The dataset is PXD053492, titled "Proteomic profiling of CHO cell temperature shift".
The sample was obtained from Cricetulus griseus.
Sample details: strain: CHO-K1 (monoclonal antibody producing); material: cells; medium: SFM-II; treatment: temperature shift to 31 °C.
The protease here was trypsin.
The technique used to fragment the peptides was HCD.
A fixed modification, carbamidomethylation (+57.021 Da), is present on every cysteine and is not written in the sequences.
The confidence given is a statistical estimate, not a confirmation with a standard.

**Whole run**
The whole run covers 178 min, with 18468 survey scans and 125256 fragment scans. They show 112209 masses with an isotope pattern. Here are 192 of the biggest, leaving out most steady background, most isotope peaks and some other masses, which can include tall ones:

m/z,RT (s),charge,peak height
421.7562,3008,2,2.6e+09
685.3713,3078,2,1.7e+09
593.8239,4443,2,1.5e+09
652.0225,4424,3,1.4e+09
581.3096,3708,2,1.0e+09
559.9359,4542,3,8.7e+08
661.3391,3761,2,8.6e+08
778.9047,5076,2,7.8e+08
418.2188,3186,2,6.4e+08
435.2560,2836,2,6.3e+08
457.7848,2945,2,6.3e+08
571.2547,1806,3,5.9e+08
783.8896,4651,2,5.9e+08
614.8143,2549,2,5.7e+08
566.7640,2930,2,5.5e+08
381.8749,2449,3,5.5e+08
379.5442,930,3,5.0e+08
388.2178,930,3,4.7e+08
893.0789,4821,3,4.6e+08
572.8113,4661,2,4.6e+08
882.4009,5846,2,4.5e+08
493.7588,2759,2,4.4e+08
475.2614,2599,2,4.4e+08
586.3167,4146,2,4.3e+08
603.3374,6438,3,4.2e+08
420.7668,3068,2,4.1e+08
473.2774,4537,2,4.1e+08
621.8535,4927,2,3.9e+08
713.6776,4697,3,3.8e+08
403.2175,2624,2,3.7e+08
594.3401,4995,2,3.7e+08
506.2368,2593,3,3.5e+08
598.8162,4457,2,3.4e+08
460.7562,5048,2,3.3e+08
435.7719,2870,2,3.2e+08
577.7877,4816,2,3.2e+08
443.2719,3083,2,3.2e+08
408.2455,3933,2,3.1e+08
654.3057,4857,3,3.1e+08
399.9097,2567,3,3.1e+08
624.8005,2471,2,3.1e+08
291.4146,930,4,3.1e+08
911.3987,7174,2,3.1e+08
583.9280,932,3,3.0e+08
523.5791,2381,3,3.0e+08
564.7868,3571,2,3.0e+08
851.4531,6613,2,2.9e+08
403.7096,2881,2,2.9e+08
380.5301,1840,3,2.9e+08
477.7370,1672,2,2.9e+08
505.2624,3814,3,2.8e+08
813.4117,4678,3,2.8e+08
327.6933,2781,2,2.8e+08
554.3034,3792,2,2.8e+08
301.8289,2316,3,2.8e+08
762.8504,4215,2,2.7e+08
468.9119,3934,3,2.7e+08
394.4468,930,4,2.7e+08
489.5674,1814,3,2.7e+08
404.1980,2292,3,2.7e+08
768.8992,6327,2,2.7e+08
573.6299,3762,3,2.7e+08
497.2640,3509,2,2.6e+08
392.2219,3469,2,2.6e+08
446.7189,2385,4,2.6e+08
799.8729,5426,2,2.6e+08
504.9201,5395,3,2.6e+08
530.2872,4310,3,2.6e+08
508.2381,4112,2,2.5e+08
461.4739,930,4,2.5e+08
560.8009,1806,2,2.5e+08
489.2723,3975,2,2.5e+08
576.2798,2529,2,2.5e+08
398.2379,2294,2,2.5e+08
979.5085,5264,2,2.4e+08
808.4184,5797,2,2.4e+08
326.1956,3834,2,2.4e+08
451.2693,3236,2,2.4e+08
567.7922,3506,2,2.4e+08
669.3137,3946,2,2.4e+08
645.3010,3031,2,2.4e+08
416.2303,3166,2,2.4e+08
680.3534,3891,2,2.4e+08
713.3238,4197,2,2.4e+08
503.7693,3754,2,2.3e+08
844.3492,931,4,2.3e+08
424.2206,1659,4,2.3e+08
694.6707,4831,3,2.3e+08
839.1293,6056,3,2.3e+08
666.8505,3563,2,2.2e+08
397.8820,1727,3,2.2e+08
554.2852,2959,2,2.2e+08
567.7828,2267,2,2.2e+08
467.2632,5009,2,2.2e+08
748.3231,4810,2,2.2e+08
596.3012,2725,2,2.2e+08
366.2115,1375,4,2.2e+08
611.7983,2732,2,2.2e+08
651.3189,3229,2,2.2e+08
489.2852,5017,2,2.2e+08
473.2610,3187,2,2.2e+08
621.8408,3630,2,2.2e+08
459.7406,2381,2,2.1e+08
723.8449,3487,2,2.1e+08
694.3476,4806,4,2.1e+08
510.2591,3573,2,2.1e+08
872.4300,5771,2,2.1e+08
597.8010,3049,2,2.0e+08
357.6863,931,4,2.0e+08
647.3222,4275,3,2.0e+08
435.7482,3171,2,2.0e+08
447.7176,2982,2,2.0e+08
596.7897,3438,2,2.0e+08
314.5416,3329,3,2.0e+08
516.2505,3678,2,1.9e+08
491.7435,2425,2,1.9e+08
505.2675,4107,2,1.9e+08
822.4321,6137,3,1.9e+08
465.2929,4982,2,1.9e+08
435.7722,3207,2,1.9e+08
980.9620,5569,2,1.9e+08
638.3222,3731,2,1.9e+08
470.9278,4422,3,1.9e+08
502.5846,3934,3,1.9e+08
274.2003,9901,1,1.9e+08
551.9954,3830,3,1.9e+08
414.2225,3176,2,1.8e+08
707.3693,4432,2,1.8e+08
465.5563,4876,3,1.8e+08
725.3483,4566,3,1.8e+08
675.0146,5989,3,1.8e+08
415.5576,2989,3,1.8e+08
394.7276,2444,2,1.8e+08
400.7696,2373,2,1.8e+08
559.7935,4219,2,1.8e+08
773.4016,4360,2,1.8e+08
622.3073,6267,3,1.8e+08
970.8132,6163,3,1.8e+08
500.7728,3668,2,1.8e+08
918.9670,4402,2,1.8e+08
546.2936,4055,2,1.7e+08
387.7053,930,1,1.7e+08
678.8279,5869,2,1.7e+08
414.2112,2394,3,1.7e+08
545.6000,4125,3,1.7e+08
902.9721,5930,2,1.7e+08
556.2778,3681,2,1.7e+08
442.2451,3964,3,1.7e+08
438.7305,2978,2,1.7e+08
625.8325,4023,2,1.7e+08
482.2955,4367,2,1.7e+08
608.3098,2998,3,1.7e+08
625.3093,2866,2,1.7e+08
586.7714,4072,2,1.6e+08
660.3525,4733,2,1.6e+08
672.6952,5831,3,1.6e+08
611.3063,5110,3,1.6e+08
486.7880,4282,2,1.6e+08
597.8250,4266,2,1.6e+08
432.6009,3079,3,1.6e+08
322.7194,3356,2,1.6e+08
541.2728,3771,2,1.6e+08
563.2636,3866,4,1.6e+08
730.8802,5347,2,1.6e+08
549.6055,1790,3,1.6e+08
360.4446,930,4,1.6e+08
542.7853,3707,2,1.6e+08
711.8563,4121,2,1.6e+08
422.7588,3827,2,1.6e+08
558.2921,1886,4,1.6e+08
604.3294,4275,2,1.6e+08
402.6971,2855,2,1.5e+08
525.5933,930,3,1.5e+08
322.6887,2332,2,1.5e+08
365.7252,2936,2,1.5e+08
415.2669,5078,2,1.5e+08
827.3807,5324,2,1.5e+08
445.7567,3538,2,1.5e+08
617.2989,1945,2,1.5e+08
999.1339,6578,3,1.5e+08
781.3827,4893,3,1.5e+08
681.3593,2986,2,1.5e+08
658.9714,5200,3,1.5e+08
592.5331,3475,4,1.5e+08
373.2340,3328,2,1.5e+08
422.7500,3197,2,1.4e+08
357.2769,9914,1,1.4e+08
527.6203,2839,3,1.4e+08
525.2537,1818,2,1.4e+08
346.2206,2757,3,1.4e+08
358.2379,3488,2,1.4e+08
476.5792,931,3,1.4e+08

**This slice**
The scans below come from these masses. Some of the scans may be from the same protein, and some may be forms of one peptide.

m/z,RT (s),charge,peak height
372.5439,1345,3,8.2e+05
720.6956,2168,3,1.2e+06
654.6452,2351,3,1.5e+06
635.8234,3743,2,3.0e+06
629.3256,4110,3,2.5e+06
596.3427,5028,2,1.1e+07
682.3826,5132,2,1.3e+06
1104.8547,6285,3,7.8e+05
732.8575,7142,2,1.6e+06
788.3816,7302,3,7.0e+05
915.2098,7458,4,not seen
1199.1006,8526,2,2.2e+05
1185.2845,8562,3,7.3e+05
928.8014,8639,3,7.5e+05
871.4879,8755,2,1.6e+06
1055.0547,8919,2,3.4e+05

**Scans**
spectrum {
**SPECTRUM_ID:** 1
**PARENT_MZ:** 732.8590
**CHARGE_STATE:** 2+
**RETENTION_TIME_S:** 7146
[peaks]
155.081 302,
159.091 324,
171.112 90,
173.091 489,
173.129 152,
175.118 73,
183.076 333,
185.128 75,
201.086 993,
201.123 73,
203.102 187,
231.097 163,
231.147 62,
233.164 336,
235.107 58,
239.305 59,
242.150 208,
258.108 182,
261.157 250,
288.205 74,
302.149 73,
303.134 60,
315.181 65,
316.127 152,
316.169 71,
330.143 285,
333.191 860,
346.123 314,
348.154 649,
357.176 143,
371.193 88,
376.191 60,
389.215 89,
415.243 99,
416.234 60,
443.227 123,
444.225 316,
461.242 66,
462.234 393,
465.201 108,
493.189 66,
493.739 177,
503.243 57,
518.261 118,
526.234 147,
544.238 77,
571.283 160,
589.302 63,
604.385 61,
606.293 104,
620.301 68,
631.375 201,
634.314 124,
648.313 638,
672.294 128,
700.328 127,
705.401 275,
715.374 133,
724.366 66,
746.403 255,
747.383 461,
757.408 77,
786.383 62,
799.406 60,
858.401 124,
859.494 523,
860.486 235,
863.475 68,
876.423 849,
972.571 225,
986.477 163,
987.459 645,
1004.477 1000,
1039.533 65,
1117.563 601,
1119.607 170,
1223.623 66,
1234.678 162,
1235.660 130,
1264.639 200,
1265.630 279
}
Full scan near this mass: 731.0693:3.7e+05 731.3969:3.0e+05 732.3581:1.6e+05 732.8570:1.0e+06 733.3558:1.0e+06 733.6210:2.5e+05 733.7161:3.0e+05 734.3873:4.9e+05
Peptide call: EAFLQEVWEWK (99%)
Identified fragments: 333.19 y2 | 462.23 y3 | 648.31 y4 | 747.38 y5 | 876.42 y6 | 1004.48 y7 | 1117.56 y8 | 1264.64 y9 | 201.09 b2 | 348.15 b3 | 461.24 b4 | 589.30 b5 | 315.18 y2-H2O | 316.17 y2-NH3 | 444.23 y3-H2O | 858.40 y6-H2O | 987.46 y7-NH3 | 493.74 y7-H2O^2 | 183.08 b2-H2O | 330.14 b3-H2O | 443.23 b4-H2O | 571.28 b5-H2O | 700.33 b6-H2O | 799.41 b7-H2O | 173.09 a2 | 233.16 int FL-CO | 242.15 int LQ | 258.11 int QE | 261.16 int FL | 316.13 int WE | 357.18 int QEV | 371.19 int LQE | 389.22 int FLQ | 518.26 int FLQE | 544.24 int EVWE | 159.09 imm(W)

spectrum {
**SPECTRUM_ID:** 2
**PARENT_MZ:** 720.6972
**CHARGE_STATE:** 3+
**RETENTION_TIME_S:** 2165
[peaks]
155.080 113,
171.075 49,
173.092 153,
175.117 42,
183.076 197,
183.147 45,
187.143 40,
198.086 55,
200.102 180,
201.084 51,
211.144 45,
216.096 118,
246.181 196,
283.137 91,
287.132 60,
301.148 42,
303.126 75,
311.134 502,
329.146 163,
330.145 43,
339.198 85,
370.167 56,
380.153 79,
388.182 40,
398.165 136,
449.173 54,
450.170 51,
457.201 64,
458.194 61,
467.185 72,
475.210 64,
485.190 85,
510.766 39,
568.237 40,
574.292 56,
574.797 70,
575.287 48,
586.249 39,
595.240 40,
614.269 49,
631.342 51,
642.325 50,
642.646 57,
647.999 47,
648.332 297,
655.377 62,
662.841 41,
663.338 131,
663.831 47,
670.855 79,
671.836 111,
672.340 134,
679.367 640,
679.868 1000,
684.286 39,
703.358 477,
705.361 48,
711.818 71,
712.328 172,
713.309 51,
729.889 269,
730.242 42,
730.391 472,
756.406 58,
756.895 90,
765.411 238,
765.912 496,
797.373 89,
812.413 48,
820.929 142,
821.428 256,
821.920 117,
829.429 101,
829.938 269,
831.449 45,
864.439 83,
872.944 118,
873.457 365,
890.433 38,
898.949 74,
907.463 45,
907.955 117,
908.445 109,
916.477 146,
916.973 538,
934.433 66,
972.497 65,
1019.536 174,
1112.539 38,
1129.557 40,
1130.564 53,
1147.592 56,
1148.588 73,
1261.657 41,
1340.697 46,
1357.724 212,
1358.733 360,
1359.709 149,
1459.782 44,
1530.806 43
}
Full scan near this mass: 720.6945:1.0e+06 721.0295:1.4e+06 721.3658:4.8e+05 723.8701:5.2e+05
Peptide call: EAQSSQATPLQTSKPGSSEVK (99%)
Identified fragments: 246.18 y2 | 703.36 y7 | 831.45 y8 | 1019.54 y10 | 1147.59 y11 | 574.29 y11^2 | 1357.72 y13 | 679.37 y13^2 | 729.89 y14^2 | 765.41 y15^2 | 829.43 y16^2 | 872.94 y17^2 | 916.48 y18^2 | 201.08 b2 | 329.15 b3 | 1129.56 y11-H2O | 1130.56 y11-NH3 | 1340.70 y13-NH3 | 670.86 y13-NH3^2 | 756.41 y15-H2O^2 | 756.90 y15-NH3^2 | 820.93 y16-NH3^2 | 864.44 y17-NH3^2 | 907.46 y18-H2O^2 | 907.96 y18-NH3^2 | 183.08 b2-H2O | 311.13 b3-H2O | 398.17 b4-H2O | 485.19 b5-H2O | 684.29 b7-H2O | 173.09 a2 | 301.15 a3 | 287.13 int AQS | 303.13 int QSS | 339.20 int PLQ | 388.18 int SQAT | 655.38 int PLQTSK | 574.80 y11^2 isotope | 679.87 y13^2 isotope | 730.39 y14^2 isotope | 821.43 y16-NH3^2 isotope | 1148.59 y11 isotope

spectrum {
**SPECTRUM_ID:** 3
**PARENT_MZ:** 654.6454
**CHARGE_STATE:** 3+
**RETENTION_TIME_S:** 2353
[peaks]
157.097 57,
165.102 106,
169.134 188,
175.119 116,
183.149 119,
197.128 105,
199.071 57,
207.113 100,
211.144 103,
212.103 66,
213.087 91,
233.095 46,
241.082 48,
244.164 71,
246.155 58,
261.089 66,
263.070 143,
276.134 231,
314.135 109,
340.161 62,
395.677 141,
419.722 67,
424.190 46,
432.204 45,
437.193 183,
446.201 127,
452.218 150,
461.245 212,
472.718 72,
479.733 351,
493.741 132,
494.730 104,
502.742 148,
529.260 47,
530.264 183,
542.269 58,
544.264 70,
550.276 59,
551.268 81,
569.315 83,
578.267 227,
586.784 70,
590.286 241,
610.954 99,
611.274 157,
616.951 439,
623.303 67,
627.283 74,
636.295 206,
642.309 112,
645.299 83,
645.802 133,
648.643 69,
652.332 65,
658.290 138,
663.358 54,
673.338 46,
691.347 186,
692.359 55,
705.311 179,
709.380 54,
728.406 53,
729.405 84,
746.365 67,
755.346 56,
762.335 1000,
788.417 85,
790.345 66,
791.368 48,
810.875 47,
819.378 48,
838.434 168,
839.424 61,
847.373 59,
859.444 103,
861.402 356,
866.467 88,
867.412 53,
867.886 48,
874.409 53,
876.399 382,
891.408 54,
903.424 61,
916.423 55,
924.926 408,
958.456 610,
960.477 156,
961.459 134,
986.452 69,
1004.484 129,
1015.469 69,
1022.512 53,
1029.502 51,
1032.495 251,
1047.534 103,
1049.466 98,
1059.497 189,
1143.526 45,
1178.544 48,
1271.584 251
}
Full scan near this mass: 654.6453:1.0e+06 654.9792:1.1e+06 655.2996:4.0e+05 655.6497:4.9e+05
Peptide call: LPNQTHPDTPVGDESQAR (99%)
Identified fragments: 175.12 y1 | 246.16 y2 | 461.25 y4 | 590.29 y5 | 705.31 y6 | 762.34 y7 | 861.40 y8 | 958.46 y9 | 479.73 y9^2 | 1059.50 y10 | 1271.58 y12 | 636.30 y12^2 | 755.35 y14^2 | 819.38 y15^2 | 876.40 y16^2 | 924.93 y17^2 | 616.95 y17^3 | 211.14 b2 | 691.35 b6 | 903.42 b8 | 452.22 b8^2 | 1004.48 b9 | 502.74 b9^2 | 551.27 b10^2 | 627.28 y12-H2O^2 | 867.89 y16-NH3^2 | 673.34 b6-H2O | 493.74 b9-H2O^2 | 542.27 b10-H2O^2 | 183.15 a2 | 663.36 a6 | 648.64 precursor-H2O^3 | 157.10 int VG | 169.13 int PV-CO | 197.13 int PV | 212.10 int PN | 213.09 int PD | 314.14 int PDT | 340.16 int PNQ | 578.27 int PNQTH

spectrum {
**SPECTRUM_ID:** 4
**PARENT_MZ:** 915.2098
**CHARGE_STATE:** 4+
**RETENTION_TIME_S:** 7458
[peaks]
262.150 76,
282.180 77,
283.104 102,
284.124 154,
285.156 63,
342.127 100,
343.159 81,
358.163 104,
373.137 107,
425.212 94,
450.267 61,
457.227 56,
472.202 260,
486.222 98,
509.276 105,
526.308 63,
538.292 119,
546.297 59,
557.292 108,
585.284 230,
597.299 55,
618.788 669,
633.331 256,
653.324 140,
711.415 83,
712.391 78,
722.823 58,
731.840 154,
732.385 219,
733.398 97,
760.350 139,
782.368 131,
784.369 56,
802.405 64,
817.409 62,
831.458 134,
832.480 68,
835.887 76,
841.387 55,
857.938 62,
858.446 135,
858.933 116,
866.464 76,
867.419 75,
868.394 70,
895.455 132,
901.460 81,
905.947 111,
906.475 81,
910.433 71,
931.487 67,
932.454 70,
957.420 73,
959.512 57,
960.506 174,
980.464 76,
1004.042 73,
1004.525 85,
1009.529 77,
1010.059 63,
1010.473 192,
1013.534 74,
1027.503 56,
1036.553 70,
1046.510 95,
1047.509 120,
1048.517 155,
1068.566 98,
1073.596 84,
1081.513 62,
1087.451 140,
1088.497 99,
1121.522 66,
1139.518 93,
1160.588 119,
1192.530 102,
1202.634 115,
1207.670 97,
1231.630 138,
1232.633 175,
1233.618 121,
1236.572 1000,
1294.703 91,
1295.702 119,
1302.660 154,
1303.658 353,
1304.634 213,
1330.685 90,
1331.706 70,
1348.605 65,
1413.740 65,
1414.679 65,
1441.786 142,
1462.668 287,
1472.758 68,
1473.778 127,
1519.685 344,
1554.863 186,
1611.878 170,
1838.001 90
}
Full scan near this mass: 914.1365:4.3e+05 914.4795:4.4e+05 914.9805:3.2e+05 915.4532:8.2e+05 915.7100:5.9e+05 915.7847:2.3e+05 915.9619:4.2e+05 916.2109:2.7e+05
Peptide call: VQDEIPALSVSRPQTGLSFLGPEPEDLEDLYSR (99%)
Identified fragments: 262.15 y2 | 425.21 y3 | 538.29 y4 | 653.32 y5 | 782.37 y6 | 895.46 y7 | 1010.47 y8 | 1139.52 y9 | 1236.57 y10 | 618.79 y10^2 | 1462.67 y12 | 731.84 y12^2 | 1519.69 y13 | 760.35 y13^2 | 1303.66 y23^2 | 343.16 b3 | 472.20 b4 | 585.28 b5 | 866.46 b8 | 1295.70 b12 | 1013.53 b19^2 | 1121.52 y9-H2O | 1348.61 y11-NH3 | 722.82 y12-H2O^2 | 931.49 b18-NH3^2 | 1004.53 b19-H2O^2 | 1202.63 b23-H2O^2 | 557.29 a5 | 282.18 int IPA | 284.12 int GPE | 342.13 int PED | 358.16 int DEI | 373.14 int QDE | 486.22 int QDEI

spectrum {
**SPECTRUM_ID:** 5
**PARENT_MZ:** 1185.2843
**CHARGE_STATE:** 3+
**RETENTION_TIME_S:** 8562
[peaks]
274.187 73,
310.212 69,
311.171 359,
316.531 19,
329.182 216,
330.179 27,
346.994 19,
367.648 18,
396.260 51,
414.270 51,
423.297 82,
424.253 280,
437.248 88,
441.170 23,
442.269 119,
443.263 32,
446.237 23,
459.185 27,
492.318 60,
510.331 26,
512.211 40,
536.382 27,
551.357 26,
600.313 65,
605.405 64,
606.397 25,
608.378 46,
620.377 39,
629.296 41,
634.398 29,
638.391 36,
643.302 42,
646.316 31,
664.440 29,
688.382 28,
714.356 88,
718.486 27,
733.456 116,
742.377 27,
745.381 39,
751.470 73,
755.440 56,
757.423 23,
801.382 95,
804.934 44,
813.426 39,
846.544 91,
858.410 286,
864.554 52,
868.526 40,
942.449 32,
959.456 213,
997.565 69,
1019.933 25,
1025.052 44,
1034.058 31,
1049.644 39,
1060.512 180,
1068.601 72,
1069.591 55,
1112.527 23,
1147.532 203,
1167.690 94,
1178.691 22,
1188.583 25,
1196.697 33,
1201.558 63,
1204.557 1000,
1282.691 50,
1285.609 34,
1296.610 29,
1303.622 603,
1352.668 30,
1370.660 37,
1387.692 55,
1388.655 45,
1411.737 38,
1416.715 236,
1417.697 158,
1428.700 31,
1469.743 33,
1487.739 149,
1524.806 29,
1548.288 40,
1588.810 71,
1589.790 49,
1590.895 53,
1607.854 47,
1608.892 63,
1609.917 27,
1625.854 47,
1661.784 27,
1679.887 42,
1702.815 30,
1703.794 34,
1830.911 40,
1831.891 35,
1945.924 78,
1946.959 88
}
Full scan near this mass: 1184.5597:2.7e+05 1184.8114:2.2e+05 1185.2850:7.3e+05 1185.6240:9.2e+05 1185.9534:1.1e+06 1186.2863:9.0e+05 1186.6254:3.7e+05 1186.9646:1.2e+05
Peptide call: IQSIPLVIGQFLEAVDQNTAIVGSTTGSNYYVR (98%)
Identified fragments: 274.19 y2 | 437.25 y3 | 600.31 y4 | 714.36 y5 | 801.38 y6 | 858.41 y7 | 959.46 y8 | 1060.51 y9 | 1147.53 y10 | 1204.56 y11 | 1303.62 y12 | 1416.72 y13 | 1487.74 y14 | 1588.81 y15 | 1702.82 y16 | 1830.91 y17 | 1945.92 y18 | 329.18 b3 | 442.27 b4 | 751.47 b7 | 864.55 b8 | 1049.64 b10 | 1196.70 b11 | 942.45 y8-NH3 | 1285.61 y12-H2O | 643.30 y12-H2O^2 | 1469.74 y14-H2O | 1548.29 y29-NH3^2 | 311.17 b3-H2O | 424.25 b4-H2O | 634.40 b6-H2O | 733.46 b7-H2O | 846.54 b8-H2O | 1178.69 b11-H2O | 1590.90 b15-H2O | 414.27 a4 | 310.21 int PLV | 423.30 int IPLV | 446.24 int IGQF | 459.19 int DQNT | 608.38 int PLVIGQ

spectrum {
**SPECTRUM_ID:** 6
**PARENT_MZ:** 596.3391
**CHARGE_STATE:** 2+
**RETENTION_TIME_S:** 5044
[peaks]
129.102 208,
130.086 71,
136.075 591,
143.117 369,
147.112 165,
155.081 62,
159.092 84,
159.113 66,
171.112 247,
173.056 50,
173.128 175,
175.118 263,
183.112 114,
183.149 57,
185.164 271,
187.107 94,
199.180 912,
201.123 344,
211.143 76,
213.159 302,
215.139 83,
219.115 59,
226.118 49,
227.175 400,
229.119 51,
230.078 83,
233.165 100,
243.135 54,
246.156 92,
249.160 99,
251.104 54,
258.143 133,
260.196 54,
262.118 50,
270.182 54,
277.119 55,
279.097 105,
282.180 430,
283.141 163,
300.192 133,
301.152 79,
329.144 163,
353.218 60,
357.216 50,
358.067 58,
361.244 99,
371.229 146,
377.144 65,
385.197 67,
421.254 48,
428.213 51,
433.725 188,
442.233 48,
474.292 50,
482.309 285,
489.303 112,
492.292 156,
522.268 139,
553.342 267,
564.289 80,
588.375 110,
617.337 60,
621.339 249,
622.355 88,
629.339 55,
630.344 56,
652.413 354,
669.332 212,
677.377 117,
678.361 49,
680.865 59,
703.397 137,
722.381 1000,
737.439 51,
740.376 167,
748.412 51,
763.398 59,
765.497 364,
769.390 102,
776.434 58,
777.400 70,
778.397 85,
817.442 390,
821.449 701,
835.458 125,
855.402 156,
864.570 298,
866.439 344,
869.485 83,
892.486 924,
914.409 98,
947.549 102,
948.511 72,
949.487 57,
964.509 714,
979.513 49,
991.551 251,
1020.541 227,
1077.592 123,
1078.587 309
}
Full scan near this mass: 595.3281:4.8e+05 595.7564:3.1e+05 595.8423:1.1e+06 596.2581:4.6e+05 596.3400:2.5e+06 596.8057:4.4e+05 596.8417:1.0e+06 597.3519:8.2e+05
Peptide call: LSVAVTEAFVR (99%)
Identified fragments: 175.12 y1 | 421.25 y3 | 492.29 y4 | 621.34 y5 | 722.38 y6 | 821.45 y7 | 892.49 y8 | 991.55 y9 | 1078.59 y10 | 201.12 b2 | 300.19 b3 | 371.23 b4 | 183.11 b2-H2O | 282.18 b3-H2O | 353.22 b4-H2O | 173.13 a2 | 258.14 int SVA | 270.18 int VAV
Further peaks fit a co-eluting peptide: GDGVVLVAPPLR, charge 2, m/z 596.85; its peaks: 173.06 b2 | 230.08 b3 | 329.14 b4 | 428.21 b5 | 482.31 y4 | 553.34 y5 | 652.41 y6 | 765.50 y7 | 864.57 y8

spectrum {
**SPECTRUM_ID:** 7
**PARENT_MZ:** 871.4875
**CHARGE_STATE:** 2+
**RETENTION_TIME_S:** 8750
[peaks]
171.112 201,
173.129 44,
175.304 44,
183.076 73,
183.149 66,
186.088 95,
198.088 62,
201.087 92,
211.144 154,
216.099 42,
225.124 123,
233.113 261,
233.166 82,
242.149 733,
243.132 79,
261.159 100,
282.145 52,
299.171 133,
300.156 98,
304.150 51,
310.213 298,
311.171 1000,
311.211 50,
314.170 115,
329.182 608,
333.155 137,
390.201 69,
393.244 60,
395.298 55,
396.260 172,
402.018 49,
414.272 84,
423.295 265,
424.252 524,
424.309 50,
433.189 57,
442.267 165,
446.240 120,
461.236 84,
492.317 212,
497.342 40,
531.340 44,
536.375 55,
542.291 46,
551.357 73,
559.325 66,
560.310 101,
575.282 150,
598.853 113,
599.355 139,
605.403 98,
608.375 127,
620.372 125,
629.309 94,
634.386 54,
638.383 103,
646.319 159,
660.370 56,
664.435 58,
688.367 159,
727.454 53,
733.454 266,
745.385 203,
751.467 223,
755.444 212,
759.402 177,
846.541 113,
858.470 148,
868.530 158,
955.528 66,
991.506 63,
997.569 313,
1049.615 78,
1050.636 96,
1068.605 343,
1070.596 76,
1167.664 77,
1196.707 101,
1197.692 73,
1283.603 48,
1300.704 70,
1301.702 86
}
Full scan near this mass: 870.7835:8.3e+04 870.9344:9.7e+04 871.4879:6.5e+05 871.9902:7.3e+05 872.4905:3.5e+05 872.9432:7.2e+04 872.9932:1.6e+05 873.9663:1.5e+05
Against scan 5, the neutral mass is about 1811.87 Da lighter. Recurring here: that scan's b3, b4, b7 and b11.
Peptide call: IQSIPLVIGQFLEAVD (99%)
Identified fragments: 233.11 y2 | 304.15 y3 | 433.19 y4 | 991.51 y9 | 1300.70 y12 | 242.15 b2 | 329.18 b3 | 442.27 b4 | 751.47 b7 | 1049.62 b10 | 1196.71 b11 | 225.12 b2-NH3 | 311.17 b3-H2O | 424.25 b4-H2O | 634.39 b6-H2O | 733.45 b7-H2O | 846.54 b8-H2O | 414.27 a4 | 282.15 int EAV-H2O | 299.17 int IGQ | 300.16 int EAV | 310.21 int PLV | 314.17 int LEA | 333.16 int GQF | 390.20 int FLE | 423.30 int IPLV | 446.24 int IGQF | 461.24 int FLEA | 608.38 int PLVIGQ | 1301.70 y12 isotope

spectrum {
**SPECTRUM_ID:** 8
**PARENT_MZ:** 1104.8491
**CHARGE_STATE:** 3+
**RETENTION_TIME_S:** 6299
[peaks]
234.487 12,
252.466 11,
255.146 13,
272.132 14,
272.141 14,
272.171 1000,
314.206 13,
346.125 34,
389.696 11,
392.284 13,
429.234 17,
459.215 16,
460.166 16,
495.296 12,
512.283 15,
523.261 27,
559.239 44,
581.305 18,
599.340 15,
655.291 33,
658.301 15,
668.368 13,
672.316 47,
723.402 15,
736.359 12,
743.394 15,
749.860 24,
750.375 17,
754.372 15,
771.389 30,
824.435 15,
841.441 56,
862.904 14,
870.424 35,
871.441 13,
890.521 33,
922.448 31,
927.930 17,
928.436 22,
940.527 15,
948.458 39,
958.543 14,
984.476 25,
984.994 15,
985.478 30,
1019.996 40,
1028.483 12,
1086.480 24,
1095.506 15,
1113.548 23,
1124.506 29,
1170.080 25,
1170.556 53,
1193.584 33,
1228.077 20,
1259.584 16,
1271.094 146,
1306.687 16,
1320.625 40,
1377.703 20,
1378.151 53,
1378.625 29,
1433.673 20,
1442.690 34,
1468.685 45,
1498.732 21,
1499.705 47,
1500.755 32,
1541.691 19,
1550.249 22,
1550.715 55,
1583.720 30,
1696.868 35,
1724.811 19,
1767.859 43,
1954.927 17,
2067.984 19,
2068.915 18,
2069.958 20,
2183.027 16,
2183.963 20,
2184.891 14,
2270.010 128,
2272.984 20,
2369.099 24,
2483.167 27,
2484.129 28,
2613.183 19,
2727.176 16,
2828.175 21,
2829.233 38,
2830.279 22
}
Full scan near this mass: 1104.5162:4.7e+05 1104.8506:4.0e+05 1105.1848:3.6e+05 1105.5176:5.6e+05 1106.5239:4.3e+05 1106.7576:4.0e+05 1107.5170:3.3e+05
Peptide call: LVTDENVSDN(+0.98)WAIDSSAVSDWNVGRPPDPR (75%); else LVTDENVSDNWAIDSSAVSDWNVGRPPDPR isolated at M+1 (5%); else another sequence or form (20%)
Deamidation and a 13C precursor both add about 1 Da.
Identified fragments, assuming the first: 272.17 y2 | 581.31 y5 | 870.42 y16^2 | 927.93 y17^2 | 984.48 y18^2 | 1020.00 y19^2 | 1170.56 y21^2 | 1228.08 y22^2 | 1378.15 y25^2 | 1550.72 y28^2 | 314.21 b3 | 429.23 b4 | 672.32 b6 | 771.39 b7 | 255.15 y2-NH3 | 1378.63 y12-NH3 | 1433.67 y26-H2O^2 | 1541.69 y28-H2O^2 | 655.29 b6-NH3 | 754.37 b7-NH3 | 743.39 a7 | 346.13 int TDE | 460.17 int TDEN | 928.44 y17^2 isotope

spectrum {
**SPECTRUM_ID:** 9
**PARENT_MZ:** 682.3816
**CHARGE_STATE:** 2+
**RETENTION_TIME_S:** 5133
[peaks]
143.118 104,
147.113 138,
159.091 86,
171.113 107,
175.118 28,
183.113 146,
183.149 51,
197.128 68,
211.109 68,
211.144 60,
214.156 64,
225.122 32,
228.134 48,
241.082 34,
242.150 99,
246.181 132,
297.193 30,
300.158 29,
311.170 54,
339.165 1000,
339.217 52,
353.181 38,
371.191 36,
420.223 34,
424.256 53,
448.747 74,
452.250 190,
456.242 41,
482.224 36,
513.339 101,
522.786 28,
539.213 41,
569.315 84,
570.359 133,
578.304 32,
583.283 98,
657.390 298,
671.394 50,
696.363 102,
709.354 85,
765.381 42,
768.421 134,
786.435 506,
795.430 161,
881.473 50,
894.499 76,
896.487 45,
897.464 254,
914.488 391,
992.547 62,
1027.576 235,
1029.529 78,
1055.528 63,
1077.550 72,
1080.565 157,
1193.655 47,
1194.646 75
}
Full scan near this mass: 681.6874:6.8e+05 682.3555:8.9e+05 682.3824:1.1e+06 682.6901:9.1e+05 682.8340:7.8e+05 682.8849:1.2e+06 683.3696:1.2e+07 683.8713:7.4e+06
Peptide call: AVLGEVVLYSGTR (99%)
Identified fragments: 175.12 y1 | 420.22 y4 | 583.28 y5 | 696.36 y6 | 795.43 y7 | 894.50 y8 | 1080.57 y10 | 1193.66 y11 | 171.11 b2 | 452.25 b5-H2O | 143.12 a2

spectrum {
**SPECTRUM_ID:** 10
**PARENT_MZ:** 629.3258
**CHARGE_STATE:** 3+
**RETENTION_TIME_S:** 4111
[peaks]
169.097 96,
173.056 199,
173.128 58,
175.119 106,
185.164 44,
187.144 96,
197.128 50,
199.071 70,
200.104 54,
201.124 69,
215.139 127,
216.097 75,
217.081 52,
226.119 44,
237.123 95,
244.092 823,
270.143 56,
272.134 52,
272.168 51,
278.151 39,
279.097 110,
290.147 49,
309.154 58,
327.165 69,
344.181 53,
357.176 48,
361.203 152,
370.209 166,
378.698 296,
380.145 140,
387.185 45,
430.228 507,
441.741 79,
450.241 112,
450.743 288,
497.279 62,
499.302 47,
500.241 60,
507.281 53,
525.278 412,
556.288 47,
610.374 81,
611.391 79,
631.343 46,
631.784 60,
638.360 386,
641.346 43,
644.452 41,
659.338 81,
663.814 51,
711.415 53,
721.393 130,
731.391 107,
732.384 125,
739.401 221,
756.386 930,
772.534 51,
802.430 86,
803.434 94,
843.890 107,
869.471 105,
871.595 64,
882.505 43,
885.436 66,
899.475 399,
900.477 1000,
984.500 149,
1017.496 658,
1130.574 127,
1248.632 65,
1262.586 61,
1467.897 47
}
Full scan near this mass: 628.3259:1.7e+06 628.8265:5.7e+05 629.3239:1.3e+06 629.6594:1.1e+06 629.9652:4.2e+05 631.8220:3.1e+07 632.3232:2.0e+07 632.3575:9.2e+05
Peptide call: RDPGVITYDLPTQPGEK (99%)
Identified fragments: 430.23 y4 | 659.34 y6 | 756.39 y7 | 378.70 y7^2 | 869.47 y8 | 984.50 y9 | 1248.63 y11 | 272.13 b2 | 525.28 b5 | 638.36 b6 | 739.40 b7 | 370.21 b7^2 | 1017.50 b9 | 1130.57 b10 | 721.39 b7-H2O | 361.20 b7-H2O^2 | 885.44 b8-NH3 | 500.24 b9-H2O^2 | 497.28 a5 | 711.42 a7 | 187.14 int IT-CO | 197.13 int IT-H2O | 215.14 int IT | 226.12 int QP | 279.10 int YD | 309.15 int PTQ-H2O | 327.17 int PTQ | 380.15 int TYD | 631.34 int PGVITY

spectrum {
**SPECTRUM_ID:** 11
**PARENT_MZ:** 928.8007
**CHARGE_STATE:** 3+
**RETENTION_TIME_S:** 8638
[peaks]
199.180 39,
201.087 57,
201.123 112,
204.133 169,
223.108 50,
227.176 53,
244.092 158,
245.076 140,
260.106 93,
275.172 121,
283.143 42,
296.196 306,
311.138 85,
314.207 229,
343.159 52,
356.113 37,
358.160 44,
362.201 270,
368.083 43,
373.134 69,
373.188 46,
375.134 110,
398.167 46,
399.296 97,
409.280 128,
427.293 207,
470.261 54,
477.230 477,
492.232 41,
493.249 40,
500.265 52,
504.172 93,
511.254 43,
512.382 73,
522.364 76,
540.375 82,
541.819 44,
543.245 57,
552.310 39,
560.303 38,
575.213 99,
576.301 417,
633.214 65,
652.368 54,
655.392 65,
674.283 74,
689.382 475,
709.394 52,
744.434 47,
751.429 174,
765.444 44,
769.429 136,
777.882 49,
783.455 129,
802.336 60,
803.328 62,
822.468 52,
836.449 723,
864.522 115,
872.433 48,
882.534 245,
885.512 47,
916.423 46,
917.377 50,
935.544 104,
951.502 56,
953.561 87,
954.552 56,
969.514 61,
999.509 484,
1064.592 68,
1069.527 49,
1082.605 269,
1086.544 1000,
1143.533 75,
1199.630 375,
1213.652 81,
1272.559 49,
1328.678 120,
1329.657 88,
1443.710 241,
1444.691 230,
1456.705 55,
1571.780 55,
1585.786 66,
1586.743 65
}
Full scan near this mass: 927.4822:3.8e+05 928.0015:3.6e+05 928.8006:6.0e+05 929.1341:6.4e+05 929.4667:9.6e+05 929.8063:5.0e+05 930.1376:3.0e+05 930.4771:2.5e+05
Peptide call: LSILLDQVAEMQDELSYFLVDSAGK (99%)
Identified fragments: 204.13 y2 | 275.17 y3 | 362.20 y4 | 477.23 y5 | 576.30 y6 | 689.38 y7 | 836.45 y8 | 999.51 y9 | 500.27 y9^2 | 1086.54 y10 | 1199.63 y11 | 1328.68 y12 | 1443.71 y13 | 1571.78 y14 | 916.42 y16^2 | 201.12 b2 | 314.21 b3 | 427.29 b4 | 540.38 b5 | 655.39 b6 | 783.46 b7 | 882.53 b8 | 953.56 b9 | 1082.61 b10 | 1213.65 b11 | 1585.79 b14 | 1069.53 y10-NH3 | 777.88 y14-NH3^2 | 296.20 b3-H2O | 409.28 b4-H2O | 522.36 b5-H2O | 765.44 b7-H2O | 864.52 b8-H2O | 935.54 b9-H2O | 1064.59 b10-H2O | 399.30 a4 | 512.38 a5 | 199.18 int IL-CO | 201.09 int AE | 227.18 int IL | 244.09 int DQ | 245.08 int DE | 260.11 int MQ | 283.14 int YF-CO | 311.14 int YF | 343.16 int DQV | 358.16 int DEL | 373.13 int QDE | 375.13 int MQD | 470.26 int LLDQ | 504.17 int EMQD | 511.25 int LSYF

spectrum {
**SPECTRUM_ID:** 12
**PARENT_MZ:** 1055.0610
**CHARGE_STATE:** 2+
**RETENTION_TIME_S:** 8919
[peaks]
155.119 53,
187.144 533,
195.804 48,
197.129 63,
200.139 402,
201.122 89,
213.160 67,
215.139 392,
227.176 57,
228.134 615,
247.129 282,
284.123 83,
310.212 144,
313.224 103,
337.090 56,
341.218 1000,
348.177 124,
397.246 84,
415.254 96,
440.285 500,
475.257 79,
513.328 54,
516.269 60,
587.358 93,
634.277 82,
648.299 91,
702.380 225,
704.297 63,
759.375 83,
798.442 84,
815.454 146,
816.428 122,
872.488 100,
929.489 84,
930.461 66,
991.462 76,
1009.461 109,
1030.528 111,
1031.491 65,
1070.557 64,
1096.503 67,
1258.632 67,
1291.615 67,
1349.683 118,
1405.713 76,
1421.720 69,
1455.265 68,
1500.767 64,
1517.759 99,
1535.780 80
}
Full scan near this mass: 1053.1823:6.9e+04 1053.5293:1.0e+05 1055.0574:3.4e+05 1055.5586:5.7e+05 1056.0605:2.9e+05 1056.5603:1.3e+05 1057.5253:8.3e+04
Peptide call: NVLIFDLGGGTFDVSILTID (90%)
Identified fragments: 247.13 y2 | 348.18 y3 | 440.29 b4 | 587.36 b5 | 702.38 b6 | 815.45 b7 | 872.49 b8 | 1349.68 b13 | 1535.78 b15 | 798.44 b7-NH3 | 1070.56 b11-NH3 | 1517.76 b15-H2O | 228.13 int LGG | 415.25 int SILT

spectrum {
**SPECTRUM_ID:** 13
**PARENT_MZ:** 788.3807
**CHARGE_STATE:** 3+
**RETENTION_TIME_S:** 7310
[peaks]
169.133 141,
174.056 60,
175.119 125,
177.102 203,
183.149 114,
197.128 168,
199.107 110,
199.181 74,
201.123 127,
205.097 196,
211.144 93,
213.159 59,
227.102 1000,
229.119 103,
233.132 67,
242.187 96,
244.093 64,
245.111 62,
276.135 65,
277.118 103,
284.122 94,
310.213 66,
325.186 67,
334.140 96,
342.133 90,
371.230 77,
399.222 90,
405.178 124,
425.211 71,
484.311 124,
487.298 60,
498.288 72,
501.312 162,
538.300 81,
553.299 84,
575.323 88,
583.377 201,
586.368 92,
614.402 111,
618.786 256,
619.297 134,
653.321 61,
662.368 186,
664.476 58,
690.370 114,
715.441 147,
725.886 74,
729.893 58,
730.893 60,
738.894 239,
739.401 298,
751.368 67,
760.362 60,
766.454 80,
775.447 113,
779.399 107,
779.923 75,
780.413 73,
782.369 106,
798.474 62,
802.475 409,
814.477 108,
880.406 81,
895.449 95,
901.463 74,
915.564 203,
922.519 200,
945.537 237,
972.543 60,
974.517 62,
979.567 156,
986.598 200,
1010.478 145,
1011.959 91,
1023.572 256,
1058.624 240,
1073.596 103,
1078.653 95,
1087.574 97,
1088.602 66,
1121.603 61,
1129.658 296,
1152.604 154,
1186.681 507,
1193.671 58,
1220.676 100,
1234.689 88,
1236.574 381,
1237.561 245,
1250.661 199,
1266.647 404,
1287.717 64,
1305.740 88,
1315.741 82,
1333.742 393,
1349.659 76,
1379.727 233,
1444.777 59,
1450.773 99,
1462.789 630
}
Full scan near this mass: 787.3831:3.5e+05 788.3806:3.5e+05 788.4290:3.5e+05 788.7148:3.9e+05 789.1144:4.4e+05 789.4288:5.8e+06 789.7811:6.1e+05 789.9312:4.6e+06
Compared with scan 4, the neutral mass is about 1294.69 Da lighter. Recurring here: scan 4's y4, y5, y6, y7, y8, y10, y10^2 and y13^2.
Peptide call: PQTGLSFLGPEPEDLEDLYSR (90%)
Identified fragments: 175.12 y1 | 425.21 y3 | 538.30 y4 | 653.32 y5 | 782.37 y6 | 895.45 y7 | 1010.48 y8 | 1236.57 y10 | 618.79 y10^2 | 760.36 y13^2 | 901.46 b9

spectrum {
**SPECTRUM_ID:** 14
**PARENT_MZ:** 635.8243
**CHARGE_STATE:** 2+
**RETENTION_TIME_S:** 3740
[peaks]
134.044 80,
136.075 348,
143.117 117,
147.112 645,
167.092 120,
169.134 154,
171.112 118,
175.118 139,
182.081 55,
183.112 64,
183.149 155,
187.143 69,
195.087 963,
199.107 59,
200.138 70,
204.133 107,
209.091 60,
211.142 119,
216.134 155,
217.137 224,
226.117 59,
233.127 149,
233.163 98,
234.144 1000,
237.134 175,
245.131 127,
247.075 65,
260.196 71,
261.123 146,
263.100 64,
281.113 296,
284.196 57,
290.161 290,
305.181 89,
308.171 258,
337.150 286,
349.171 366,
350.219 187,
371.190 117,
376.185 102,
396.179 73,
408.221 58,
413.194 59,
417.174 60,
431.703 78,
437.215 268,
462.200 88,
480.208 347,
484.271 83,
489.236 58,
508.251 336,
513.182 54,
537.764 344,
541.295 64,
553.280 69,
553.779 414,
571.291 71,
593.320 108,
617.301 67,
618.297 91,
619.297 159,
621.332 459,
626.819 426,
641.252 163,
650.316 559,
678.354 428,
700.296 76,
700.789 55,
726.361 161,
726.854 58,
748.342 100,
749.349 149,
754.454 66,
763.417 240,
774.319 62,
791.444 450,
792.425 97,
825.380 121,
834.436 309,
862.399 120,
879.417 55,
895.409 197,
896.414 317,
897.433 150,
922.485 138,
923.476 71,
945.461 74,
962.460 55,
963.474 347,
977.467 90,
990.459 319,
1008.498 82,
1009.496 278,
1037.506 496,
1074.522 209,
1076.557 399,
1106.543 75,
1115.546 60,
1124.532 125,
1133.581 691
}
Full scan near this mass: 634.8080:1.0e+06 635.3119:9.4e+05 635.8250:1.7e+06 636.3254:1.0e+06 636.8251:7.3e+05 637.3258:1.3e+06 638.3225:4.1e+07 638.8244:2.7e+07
Peptide call: HGLEAIGIMDSK (99%)
Identified fragments: 147.11 y1 | 234.14 y2 | 349.17 y3 | 480.21 y4 | 650.32 y6 | 834.44 y8 | 963.47 y9 | 1076.56 y10 | 1133.58 y11 | 195.09 b2 | 308.17 b3 | 437.22 b4 | 508.25 b5 | 621.33 b6 | 678.35 b7 | 791.44 b8 | 922.49 b9 | 1037.51 b10 | 1124.53 b11 | 216.13 y2-H2O | 462.20 y4-H2O | 945.46 y9-H2O | 290.16 b3-H2O | 167.09 a2 | 626.82 precursor-H2O^2 | 143.12 int GL-CO | 171.11 int GL | 217.14 int IM-CO | 245.13 int IM | 247.08 int MD | 284.20 int IGI | 371.19 int GLEA

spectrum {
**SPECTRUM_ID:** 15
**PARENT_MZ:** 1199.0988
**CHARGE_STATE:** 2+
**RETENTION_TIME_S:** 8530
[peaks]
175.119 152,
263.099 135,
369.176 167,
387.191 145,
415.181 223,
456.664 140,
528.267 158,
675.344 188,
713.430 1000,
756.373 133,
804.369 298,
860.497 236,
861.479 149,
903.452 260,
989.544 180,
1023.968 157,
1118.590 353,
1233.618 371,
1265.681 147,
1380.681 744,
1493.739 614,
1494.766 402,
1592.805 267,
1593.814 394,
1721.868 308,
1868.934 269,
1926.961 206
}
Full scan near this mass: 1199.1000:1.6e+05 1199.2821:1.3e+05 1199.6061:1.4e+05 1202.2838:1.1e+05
Peptide call: EADVLFEVLFDEEFPGGLTIR isolated at M+1 (99%)
Identified fragments: 175.12 y1 | 713.43 y7 | 860.50 y8 | 989.54 y9 | 1118.59 y10 | 1233.62 y11 | 1380.68 y12 | 1493.74 y13 | 1592.81 y14 | 1721.87 y15 | 1868.93 y16 | 415.18 b4 | 528.27 b5 | 675.34 b6 | 804.37 b7 | 903.45 b8 | 1593.81 y14 isotope

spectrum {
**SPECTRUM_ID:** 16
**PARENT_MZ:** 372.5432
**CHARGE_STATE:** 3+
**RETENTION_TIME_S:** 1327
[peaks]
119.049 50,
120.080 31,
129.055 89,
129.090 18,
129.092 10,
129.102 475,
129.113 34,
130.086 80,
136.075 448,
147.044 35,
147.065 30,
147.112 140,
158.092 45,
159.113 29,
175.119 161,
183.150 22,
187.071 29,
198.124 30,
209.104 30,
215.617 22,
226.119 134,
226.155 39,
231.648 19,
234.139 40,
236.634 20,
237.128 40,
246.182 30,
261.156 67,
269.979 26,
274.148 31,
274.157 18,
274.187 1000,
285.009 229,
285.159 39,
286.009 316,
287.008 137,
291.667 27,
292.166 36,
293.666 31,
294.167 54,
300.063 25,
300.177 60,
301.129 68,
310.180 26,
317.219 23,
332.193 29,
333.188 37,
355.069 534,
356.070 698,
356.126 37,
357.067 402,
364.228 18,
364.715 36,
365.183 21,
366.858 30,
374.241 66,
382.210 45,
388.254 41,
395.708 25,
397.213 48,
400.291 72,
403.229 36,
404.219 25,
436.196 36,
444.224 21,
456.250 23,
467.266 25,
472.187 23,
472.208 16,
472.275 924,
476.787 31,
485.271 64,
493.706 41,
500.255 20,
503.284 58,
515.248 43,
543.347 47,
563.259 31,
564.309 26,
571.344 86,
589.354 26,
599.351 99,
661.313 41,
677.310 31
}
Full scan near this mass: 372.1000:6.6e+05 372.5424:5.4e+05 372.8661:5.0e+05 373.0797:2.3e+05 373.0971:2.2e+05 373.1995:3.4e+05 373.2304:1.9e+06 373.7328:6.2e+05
Peptide call: YKPQPQINK (90%)
Identified fragments: 147.11 y1 | 261.16 y2 | 374.24 y3 | 599.35 y5 | 300.18 y5^2 | 476.79 y8^2 | 292.17 b2 | 485.27 b8^2 | 129.10 y1-H2O | 130.09 y1-NH3 | 291.67 y5-NH3^2 | 404.22 y7-NH3^2 | 274.16 b2-H2O | 500.26 b4-NH3 | 136.08 imm(Y)

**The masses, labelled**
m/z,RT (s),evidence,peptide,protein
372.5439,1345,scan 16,YKPQPQINK,Sacm1l
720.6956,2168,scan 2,EAQSSQATPLQTSKPGSSEVK,Xrn1
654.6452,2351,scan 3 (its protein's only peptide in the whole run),LPNQTHPDTPVGDESQAR,Sars2 (rests on one peptide)
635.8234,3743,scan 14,HGLEAIGIMDSK,U6 snRNA-associated Sm-like protein LSm2 (A0A061IM03)
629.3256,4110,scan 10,RDPGVITYDLPTQPGEK,U6 snRNA-associated Sm-like protein LSm2 (A0A061IM03)
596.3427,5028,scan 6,LSVAVTEAFVR,U6 snRNA-associated Sm-like protein LSm2 (A0A061IM03)
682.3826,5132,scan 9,AVLGEVVLYSGTR,U6 snRNA-associated Sm-like protein LSm2 (A0A061IM03)
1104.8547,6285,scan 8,LVTDENVSDN(+0.98)WAIDSSAVSDWNVGRPPDPR (uncertain),"a variant or close relative of Acp1, if the peptide is right"
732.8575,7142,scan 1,EAFLQEVWEWK,U6 snRNA-associated Sm-like protein LSm2 (A0A061IM03)
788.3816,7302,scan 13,PQTGLSFLGPEPEDLEDLYSR,Psmc4
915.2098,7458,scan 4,VQDEIPALSVSRPQTGLSFLGPEPEDLEDLYSR,Psmc4
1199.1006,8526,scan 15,EADVLFEVLFDEEFPGGLTIR isolated at M+1,Xrn1
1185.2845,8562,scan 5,IQSIPLVIGQFLEAVDQNTAIVGSTTGSNYYVR,Psmc4
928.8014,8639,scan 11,LSILLDQVAEMQDELSYFLVDSAGK,Sacm1l
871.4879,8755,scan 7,IQSIPLVIGQFLEAVD,Psmc4
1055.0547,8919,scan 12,NVLIFDLGGGTFDVSILTID,U6 snRNA-associated Sm-like protein LSm2 (A0A061IM03)

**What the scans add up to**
- Scans 1, 6, 9, 10, 12 and 14: 6 peptides of U6 snRNA-associated Sm-like protein LSm2 (H671_1g2778, A0A061IM03). These scans cover residues 196-215, 426-438, 497-513, 634-644, 675-685 and 831-842 of its 2389 residues.
- Scans 2 and 15: 2 peptides of 5'-3' exoribonuclease 1 (Xrn1, G3GSY8). These scans cover residues 1135-1155 and 1645-1665 of its 1726 residues.
- Scans 4, 5, 7 and 13: 4 peptides of 26S proteasome regulatory subunit 6B (Psmc4, A0A9J7GMB7). These scans cover residues 35-67 and 106-138 of its 442 residues.
- Scans 11 and 16: 2 peptides of Phosphatidylinositol-3-phosphatase SAC1 (Sacm1l, A0A8C2LW02). These scans cover residues 271-279 and 351-375 of its 586 residues.